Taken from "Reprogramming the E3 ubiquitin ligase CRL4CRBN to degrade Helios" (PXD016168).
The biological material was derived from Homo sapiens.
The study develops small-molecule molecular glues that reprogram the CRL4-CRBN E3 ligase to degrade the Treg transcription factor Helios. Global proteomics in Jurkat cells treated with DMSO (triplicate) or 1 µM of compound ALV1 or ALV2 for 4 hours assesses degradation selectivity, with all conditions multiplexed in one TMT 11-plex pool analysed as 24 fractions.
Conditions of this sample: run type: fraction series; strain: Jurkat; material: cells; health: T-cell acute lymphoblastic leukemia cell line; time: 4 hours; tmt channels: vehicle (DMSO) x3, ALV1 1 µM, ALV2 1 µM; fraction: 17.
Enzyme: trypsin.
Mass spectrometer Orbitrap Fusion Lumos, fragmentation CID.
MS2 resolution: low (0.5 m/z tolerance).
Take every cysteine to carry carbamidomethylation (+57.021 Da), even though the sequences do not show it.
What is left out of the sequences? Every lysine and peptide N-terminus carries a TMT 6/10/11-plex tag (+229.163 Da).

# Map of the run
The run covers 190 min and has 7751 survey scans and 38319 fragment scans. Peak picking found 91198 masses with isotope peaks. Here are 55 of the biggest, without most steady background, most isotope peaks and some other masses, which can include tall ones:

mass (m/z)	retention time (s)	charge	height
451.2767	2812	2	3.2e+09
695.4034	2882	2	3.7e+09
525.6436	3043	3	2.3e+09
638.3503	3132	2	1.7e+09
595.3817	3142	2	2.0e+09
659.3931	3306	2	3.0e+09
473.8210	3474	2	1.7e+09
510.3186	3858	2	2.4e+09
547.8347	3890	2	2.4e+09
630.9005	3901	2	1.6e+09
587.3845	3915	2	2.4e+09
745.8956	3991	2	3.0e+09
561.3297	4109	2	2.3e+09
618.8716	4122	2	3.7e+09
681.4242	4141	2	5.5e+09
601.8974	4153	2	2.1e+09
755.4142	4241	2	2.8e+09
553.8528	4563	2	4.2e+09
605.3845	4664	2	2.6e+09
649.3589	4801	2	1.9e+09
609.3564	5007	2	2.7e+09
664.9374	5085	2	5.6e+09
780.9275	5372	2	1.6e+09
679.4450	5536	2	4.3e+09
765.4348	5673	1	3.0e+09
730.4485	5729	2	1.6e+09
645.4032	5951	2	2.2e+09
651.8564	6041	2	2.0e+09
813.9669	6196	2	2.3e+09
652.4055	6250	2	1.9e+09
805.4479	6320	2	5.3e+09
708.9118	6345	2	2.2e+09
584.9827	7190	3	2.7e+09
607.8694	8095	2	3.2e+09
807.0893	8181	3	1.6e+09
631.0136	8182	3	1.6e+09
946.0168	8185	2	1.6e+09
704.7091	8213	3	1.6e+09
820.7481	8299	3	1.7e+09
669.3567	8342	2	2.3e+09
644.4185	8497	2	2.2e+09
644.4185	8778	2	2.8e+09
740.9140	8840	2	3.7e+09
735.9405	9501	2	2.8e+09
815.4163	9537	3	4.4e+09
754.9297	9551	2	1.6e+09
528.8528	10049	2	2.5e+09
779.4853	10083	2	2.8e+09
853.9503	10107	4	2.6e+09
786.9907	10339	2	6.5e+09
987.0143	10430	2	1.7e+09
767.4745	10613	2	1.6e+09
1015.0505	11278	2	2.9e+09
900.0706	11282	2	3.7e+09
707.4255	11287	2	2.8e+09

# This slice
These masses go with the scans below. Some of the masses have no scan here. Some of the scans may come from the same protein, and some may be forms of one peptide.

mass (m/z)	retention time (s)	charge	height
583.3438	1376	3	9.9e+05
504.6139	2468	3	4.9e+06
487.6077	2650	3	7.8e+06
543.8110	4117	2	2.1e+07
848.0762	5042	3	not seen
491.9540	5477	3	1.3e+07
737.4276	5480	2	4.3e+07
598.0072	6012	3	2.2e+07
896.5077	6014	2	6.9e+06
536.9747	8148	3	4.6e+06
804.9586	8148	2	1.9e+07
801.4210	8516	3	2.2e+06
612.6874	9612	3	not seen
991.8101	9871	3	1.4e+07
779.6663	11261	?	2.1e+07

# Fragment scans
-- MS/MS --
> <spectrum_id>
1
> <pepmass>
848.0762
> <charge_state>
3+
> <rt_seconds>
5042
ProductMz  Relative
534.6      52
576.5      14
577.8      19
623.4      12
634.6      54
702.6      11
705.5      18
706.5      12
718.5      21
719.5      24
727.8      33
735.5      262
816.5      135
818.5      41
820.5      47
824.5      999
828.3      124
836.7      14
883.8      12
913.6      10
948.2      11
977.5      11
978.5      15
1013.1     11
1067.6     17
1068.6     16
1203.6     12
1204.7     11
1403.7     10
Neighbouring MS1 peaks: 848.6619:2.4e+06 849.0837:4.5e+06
Assigned peaks: 824.5: y5-H2O | 634.6: y10^2 | 534.6: y8^2 | 727.8: y12^2 | 718.5: y12-H2O^2
Candidate: FSCWYDADLSPAGHEEAK via the M+1 peak 0.80
Source protein: Probable phosphoglycerate mutase 4 (PGAM4, Q8N0Y7), if the peptide is right

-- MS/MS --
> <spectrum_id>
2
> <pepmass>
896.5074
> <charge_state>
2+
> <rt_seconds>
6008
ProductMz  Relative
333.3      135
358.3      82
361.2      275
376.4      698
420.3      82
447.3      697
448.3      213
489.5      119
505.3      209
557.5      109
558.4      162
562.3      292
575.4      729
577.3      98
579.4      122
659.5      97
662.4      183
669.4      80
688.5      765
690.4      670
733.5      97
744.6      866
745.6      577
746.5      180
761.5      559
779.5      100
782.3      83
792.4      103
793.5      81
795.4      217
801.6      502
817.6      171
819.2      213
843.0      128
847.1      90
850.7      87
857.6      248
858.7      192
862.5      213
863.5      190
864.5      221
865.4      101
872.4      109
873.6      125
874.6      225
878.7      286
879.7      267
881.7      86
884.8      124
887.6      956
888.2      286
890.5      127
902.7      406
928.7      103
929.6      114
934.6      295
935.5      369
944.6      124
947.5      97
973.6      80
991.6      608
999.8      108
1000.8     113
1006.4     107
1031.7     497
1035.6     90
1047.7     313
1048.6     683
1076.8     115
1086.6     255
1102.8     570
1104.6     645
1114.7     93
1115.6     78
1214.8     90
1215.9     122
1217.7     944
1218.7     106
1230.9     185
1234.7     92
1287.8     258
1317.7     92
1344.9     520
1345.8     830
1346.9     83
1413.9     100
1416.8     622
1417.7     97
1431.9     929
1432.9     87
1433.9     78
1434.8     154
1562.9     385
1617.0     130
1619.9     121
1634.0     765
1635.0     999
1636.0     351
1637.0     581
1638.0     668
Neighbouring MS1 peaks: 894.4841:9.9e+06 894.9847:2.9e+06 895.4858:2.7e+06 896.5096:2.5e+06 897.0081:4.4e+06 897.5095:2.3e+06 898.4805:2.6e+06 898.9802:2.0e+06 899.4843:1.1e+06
Assigned peaks: 887.6: precursor-H2O^2 | 1217.7: b10 | 1431.9: y12 | 1345.8: b11 | 688.5: y4 | 575.4: y3 | 376.4: y1 | 447.3: y2 | 690.4: b5 | 1104.6: b9 | 1416.8: b12 | 991.6: b8 | 1102.8: y8 | 761.5: b6 | 1344.9: y11 | 801.6: y5 | 1031.7: y7 | 902.7: y6 | 562.3: b4 | 361.2: b1 | 1287.8: y10 | 1086.6: b9-H2O | 862.5: a7 | 448.3: b2 | 505.3: b3 | 1230.9: y9 | 662.4: a5 | 558.4: y3-NH3 | 333.3: a1 | 890.5: b7 | 873.6: b7-NH3 | 557.5: y3-H2O | 872.4: b7-H2O | 1218.7: b10 iso1 | 1413.9: y12-H2O | 1417.7: b12 iso1 | 733.5: a6 | 1432.9: y12 iso1 | 1346.9: b11 iso1 | 420.3: a2 | 358.3: y1-H2O | 973.6: b8-H2O
Candidate: MSGGQAETLLQAK 0.99
Source protein: Tyrosine-protein phosphatase non-receptor type 6 (PTPN6, P29350)

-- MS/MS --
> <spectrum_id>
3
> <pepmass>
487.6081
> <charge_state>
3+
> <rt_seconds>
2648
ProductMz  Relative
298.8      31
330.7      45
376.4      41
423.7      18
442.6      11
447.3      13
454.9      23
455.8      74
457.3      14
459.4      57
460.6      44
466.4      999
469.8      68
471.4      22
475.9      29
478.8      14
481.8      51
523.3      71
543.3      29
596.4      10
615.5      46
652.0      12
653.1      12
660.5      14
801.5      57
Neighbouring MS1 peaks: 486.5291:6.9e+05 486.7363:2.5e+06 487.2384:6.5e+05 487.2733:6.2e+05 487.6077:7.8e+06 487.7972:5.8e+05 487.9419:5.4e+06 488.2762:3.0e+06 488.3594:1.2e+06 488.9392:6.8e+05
Assigned peaks: 523.3: y2 | 469.8: b6^2 | 801.5: b5 | 615.5: b4 | 330.7: y3^2 | 376.4: y1 | 543.3: b7^2 | 660.5: y3
Candidate: ASLNWHM(ox)K 0.98
Source protein: E3 ubiquitin-protein ligase ZFP91 (ZFP91, Q96JP5) (or a close relative)

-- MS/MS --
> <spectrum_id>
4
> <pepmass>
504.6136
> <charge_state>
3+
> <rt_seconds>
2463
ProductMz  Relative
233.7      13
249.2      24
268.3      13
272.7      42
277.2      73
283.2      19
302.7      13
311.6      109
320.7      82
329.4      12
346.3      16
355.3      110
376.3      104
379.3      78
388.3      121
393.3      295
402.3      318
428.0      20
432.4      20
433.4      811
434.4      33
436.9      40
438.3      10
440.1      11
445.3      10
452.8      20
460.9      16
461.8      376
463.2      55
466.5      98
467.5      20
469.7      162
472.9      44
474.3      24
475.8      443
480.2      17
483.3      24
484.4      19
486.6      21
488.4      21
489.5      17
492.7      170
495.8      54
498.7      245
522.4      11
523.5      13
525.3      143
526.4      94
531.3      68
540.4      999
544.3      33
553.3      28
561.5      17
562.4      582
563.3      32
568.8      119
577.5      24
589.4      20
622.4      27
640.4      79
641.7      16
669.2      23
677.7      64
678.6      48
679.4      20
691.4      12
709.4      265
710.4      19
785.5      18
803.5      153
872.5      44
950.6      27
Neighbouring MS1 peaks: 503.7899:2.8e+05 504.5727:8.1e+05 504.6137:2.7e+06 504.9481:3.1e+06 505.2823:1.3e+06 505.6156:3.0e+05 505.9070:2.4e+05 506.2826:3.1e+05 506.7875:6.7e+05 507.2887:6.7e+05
Assigned peaks: 540.4: b7^2 | 433.4: y2 | 562.4: y3 | 475.8: b6^2 | 402.3: b5^2 | 393.3: b5-H2O^2 | 709.4: y4 | 498.7: precursor-H2O^3 | 803.5: b5 | 525.3: a3 | 568.8: b8^2 | 355.3: y4^2 | 376.3: y1 | 320.7: b4^2 | 640.4: b4 | 277.2: b3^2 | 531.3: b7-H2O^2 | 872.5: y5 | 436.9: y5^2 | 434.4: y2 iso1 | 544.3: y3-H2O | 563.3: y3 iso1 | 553.3: b3 | 622.4: b4-H2O | 950.6: b6 | 710.4: y4 iso1
Candidate: VHSSYFEGK 0.99
Source protein: IQ motif and SEC7 domain-containing protein 1 (IQSEC1, Q6DN90)

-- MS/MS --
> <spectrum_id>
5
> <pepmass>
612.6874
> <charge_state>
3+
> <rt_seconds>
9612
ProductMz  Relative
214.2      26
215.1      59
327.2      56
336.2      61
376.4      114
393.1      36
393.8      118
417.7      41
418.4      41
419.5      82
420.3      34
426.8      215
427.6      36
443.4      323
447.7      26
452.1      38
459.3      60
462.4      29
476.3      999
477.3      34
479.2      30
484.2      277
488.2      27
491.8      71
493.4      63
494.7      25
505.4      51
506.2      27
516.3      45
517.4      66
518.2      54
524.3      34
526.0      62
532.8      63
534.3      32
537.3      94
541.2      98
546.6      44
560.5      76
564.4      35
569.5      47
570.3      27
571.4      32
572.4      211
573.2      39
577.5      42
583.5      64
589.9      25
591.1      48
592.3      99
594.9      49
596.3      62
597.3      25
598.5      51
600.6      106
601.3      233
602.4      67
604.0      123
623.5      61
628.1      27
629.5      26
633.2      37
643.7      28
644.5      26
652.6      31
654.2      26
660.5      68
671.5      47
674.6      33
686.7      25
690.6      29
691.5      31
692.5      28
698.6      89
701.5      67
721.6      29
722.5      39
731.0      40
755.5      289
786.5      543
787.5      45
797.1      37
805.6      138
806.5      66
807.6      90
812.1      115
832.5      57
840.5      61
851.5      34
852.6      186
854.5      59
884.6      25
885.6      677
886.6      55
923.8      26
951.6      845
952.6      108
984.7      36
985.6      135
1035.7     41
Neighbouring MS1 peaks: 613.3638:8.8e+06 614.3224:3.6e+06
Assigned peaks: nothing assigned
Candidate: unknown

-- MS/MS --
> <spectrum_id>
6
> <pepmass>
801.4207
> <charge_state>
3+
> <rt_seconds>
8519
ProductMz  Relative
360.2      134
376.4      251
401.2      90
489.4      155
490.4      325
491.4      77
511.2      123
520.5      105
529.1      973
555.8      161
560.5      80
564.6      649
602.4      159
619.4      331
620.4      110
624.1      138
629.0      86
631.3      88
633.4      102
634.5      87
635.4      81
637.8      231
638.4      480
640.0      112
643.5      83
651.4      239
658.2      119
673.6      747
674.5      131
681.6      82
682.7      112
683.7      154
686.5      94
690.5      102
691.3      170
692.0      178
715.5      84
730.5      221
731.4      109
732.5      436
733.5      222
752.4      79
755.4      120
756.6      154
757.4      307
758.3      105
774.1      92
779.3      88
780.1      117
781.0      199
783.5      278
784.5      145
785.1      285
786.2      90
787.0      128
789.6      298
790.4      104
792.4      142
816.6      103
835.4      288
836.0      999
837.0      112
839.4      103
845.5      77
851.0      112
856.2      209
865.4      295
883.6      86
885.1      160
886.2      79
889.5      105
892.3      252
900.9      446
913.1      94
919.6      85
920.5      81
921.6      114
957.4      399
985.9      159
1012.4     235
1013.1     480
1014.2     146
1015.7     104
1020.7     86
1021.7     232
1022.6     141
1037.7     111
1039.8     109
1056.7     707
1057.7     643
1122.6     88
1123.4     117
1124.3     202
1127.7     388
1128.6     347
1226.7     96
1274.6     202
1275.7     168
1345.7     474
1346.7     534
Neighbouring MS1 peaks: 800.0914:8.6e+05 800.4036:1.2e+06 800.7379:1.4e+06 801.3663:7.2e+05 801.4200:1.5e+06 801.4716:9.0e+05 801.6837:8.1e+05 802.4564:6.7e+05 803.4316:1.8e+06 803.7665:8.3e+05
Assigned peaks: 836.0: b13^2 | 673.6: b4 | 732.5: y4 | 619.4: y3 | 757.4: y11^2 | 865.4: y13^2 | 376.4: y1 | 1021.7: y7 | 733.5: y4 iso1 | 602.4: y3-NH3 | 1022.6: y7 iso1 | 674.5: b4 iso1 | 620.4: y3 iso1 | 889.5: b6 | 560.5: b3
Candidate: SRSLSESYELSSDLQDK 0.70
Source protein: IQ motif and SEC7 domain-containing protein 1 (IQSEC1, Q6DN90), if the peptide is right

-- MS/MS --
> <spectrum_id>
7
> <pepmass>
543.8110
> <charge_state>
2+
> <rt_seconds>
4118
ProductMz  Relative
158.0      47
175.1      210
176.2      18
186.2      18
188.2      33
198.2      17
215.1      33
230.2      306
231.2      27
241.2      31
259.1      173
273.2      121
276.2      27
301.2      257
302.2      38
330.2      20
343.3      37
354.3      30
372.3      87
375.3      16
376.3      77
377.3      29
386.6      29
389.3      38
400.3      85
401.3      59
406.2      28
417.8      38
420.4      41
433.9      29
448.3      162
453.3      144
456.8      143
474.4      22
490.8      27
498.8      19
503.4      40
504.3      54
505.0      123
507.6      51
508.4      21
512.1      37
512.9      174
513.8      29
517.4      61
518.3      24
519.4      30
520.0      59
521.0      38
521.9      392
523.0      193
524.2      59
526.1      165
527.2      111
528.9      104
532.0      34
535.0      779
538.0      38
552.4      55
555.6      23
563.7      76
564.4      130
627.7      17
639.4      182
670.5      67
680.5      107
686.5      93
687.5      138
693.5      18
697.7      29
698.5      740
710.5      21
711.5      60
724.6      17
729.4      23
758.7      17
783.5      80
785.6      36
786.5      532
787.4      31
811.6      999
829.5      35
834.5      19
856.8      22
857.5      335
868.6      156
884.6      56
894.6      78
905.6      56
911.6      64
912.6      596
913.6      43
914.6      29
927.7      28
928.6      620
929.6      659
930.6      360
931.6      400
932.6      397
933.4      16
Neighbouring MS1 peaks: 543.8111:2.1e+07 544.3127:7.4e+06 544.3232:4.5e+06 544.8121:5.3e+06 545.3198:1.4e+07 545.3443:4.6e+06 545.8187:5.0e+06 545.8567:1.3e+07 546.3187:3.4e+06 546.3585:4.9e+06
Assigned peaks: 811.6: b5 | 535.0: precursor-H2O^2 | 698.5: b4 | 912.6: b6 | 786.5: y6 | 301.2: b1 | 175.1: y1 | 639.4: y5 | 259.1: y2-NH3 | 448.3: b2 | 273.2: a1 | 680.5: b4-H2O | 372.3: y3-NH3 | 783.5: a5 | 894.6: b6-H2O | 670.5: a4 | 517.4: b3-H2O | 884.6: a6 | 552.4: y4 | 913.6: b6 iso1 | 420.4: a2 | 389.3: y3 | 787.4: y6 iso1 | 276.2: y2 | 518.3: b3-H2O iso1
Candidate: AFSYLTR 0.99
Source protein: EPM2A-interacting protein 1 (EPM2AIP1, Q7L775)

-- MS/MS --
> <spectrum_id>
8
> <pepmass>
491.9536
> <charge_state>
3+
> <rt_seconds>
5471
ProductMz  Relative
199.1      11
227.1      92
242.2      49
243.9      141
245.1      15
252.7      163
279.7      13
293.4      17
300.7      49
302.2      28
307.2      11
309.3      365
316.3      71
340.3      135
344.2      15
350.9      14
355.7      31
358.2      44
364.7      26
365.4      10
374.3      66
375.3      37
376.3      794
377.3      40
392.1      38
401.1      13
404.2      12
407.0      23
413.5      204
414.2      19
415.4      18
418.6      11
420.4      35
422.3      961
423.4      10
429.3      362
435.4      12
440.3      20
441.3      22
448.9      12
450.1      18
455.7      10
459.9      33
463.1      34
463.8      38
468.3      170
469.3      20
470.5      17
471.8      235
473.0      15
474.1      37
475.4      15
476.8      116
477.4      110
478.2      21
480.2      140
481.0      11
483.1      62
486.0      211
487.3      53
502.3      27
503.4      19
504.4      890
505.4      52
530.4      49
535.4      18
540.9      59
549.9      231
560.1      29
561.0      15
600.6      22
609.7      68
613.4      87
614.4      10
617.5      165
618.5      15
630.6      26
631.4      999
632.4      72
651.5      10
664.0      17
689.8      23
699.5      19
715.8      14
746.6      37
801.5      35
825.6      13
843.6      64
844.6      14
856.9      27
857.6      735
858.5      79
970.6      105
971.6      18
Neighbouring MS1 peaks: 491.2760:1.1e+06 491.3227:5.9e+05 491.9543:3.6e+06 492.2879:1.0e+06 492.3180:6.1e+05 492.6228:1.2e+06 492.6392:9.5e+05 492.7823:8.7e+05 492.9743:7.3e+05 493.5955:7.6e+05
Assigned peaks: 631.4: b3 | 422.3: y5^2 | 504.4: y2 | 376.3: y1 | 857.6: b5 | 309.3: y3^2 | 429.3: b5^2 | 549.9: b7^2 | 413.5: y5-H2O^2 | 617.5: y3 | 252.7: y2^2 | 476.8: b6-H2O^2 | 970.6: b6 | 613.4: b3-H2O | 858.5: b5 iso1 | 632.4: b3 iso1 | 316.3: a1 | 843.6: y5 | 540.9: b7-H2O^2 | 487.3: y2-NH3 | 505.4: y2 iso1 | 530.4: b2 | 377.3: y1 iso1 | 746.6: y4 | 502.3: a2 | 971.6: b6 iso1 | 618.5: y3 iso1 | 844.6: y5 iso1 | 614.4: b3-H2O iso1
Candidate: NWTPELQK 0.99
Source protein: Calpain-7 (CAPN7, Q9Y6W3)

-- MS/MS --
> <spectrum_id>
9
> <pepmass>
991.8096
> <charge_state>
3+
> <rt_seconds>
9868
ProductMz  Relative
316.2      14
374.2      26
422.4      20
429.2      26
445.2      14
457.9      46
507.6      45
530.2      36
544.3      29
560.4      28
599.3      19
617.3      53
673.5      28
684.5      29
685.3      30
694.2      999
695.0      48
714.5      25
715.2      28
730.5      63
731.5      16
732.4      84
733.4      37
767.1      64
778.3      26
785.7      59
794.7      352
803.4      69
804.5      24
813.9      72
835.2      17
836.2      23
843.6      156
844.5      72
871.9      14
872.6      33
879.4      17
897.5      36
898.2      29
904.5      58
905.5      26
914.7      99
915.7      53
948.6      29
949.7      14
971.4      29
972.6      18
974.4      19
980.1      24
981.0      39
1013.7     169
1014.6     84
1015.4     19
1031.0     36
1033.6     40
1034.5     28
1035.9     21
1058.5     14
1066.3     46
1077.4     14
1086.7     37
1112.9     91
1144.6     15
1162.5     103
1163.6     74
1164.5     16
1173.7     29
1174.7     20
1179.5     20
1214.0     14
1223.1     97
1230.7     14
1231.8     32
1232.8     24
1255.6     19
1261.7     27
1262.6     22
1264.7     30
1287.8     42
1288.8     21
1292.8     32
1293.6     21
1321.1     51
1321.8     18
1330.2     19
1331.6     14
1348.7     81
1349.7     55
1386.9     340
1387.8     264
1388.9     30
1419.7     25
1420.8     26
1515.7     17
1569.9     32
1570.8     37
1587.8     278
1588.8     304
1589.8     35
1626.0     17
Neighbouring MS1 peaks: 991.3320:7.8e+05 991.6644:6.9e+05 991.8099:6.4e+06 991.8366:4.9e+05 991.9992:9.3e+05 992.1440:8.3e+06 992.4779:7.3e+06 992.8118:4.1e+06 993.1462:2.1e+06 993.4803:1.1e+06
Assigned peaks: 694.2: b12^2 | 794.7: y15^2 | 1386.9: b12 | 1588.8: y15 iso1 | 1587.8: y15 | 1387.8: b12 iso1 | 1013.7: b9 | 843.6: b7 | 1162.5: y10 | 914.7: b8 | 1223.1: b23^2 | 1112.9: b21-H2O^2 | 1014.6: b9 iso1 | 732.4: y6 | 1348.7: y12 | 1163.6: y10 iso1 | 844.5: b7 iso1 | 803.4: y7 | 730.5: b6 | 904.5: y8 | 1349.7: y12 iso1 | 617.3: y5 | 915.7: b8 iso1 | 1287.8: b11 | 1033.6: y9 | 981.0: y18^2 | 733.4: y6 iso1 | 1173.7: b10 | 673.5: b5 | 1034.5: y9 iso1 | 560.4: b4 | 1261.7: y11 | 1420.8: y13 iso1 | 905.5: y8 iso1 | 429.2: y3 | 1419.7: y13 | 714.5: y6-H2O | 804.5: y7 iso1 | 1262.6: y11 iso1 | 1288.8: b11 iso1 | 1293.6: y25^2 | 1174.7: b10 iso1 | 1626.0: b15 | 731.5: b6 iso1 | 316.2: y2
Candidate: SAGDLGIAVCNVPAASVEETADSTLCH 0.99
Source protein: C-terminal-binding protein 1 (CTBP1, Q13363)

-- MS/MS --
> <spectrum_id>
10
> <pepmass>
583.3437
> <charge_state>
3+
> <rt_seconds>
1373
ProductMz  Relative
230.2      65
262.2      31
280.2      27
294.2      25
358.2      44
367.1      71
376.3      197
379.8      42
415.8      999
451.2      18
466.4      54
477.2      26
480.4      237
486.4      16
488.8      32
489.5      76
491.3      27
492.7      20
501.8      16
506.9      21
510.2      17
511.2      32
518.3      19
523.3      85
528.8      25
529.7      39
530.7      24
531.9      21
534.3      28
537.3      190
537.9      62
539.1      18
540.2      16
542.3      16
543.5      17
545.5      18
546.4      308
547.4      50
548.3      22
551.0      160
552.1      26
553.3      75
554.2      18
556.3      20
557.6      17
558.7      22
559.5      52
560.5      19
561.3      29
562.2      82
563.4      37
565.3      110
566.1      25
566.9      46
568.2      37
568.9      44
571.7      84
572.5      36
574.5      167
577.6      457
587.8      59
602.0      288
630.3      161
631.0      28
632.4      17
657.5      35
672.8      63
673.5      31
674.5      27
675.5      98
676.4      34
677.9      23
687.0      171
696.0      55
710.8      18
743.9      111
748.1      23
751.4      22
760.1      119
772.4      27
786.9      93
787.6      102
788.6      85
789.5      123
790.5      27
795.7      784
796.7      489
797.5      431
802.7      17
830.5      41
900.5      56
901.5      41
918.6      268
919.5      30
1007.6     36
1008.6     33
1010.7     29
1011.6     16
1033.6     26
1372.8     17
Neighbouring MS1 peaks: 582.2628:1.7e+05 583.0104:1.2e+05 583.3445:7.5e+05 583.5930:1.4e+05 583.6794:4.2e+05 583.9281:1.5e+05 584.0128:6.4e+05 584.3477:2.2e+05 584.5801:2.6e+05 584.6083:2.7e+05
Assigned peaks: 415.8: b3^2 | 577.6: precursor-H2O^3 | 546.4: y3 | 602.0: b6^2 | 918.6: y6 | 480.4: b4^2 | 376.3: y1 | 537.3: b5^2 | 687.0: b8^2 | 630.3: b7^2 | 789.5: y5 | 675.5: y4 | 489.5: y2 | 900.5: y6-H2O | 559.5: a1 | 547.4: y3 iso1 | 830.5: b3 | 901.5: y6-H2O iso1 | 657.5: y4-H2O | 676.4: y4 iso1 | 919.5: y6 iso1 | 790.5: y5 iso1 | 1033.6: y7 | 1372.8: b8
Candidate: KQDENEGIK 0.99
Source protein: Centrosomal protein of 70 kDa (CEP70, Q8NHQ1)

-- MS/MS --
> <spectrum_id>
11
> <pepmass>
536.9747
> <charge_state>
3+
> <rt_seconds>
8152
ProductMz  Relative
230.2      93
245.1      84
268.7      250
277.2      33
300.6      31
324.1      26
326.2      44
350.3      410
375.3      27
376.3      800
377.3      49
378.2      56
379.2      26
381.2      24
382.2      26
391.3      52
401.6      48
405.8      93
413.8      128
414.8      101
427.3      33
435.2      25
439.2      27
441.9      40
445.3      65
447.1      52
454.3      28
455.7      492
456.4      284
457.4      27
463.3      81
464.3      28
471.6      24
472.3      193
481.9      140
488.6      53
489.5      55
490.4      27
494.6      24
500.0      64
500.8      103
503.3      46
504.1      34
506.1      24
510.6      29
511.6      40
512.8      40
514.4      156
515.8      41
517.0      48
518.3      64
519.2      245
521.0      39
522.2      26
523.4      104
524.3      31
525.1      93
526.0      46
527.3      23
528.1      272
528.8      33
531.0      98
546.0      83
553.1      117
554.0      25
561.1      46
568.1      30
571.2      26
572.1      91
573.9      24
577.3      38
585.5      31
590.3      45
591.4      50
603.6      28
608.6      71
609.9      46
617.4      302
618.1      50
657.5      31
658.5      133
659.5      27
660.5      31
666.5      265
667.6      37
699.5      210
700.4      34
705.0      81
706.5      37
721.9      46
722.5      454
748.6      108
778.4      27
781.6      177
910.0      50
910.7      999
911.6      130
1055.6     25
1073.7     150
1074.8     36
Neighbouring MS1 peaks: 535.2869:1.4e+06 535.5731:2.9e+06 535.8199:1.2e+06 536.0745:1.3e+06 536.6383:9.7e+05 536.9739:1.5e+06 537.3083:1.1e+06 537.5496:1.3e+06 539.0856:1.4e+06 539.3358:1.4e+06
Assigned peaks: 910.7: b6 | 376.3: y1 | 455.7: b6^2 | 350.3: y3^2 | 617.4: b8^2 | 456.4: b2 | 666.5: b4 | 699.5: y3 | 472.3: y5^2 | 781.6: b5 | 1073.7: b7 | 911.6: b6 iso1 | 531.0: precursor-H2O^3 | 405.8: y4-H2O^2 | 463.3: y5-H2O^2 | 518.3: y2-H2O | 377.3: y1 iso1 | 667.6: b4 iso1 | 1074.8: b7 iso1 | 700.4: y3 iso1 | 457.4: b2 iso1
Candidate: LIPIDEYCK 0.99
Source protein: SH3 and PX domain-containing protein 2B (SH3PXD2B, A1X283)

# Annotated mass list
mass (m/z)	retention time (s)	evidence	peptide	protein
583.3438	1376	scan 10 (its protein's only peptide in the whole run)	KQDENEGIK	CEP70 (rests on one peptide)
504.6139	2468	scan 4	VHSSYFEGK	IQSEC1
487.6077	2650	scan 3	ASLNWHM(ox)K	ZFP91 (or a close relative)
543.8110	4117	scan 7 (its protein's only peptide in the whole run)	AFSYLTR	EPM2AIP1 (rests on one peptide)
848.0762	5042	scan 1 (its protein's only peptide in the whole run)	FSCWYDADLSPAGHEEAK via the M+1 peak (uncertain)	PGAM4, if the peptide is right (rests on one peptide)
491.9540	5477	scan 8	NWTPELQK	CAPN7
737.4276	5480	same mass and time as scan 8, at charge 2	NWTPELQK	CAPN7
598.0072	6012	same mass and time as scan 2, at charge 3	MSGGQAETLLQAK	PTPN6
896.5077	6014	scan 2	MSGGQAETLLQAK	PTPN6
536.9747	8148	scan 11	LIPIDEYCK	SH3PXD2B
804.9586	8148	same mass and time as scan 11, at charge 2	LIPIDEYCK	SH3PXD2B
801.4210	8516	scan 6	SRSLSESYELSSDLQDK (uncertain)	IQSEC1, if the peptide is right
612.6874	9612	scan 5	unassigned	-
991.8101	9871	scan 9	SAGDLGIAVCNVPAASVEETADSTLCH	CTBP1
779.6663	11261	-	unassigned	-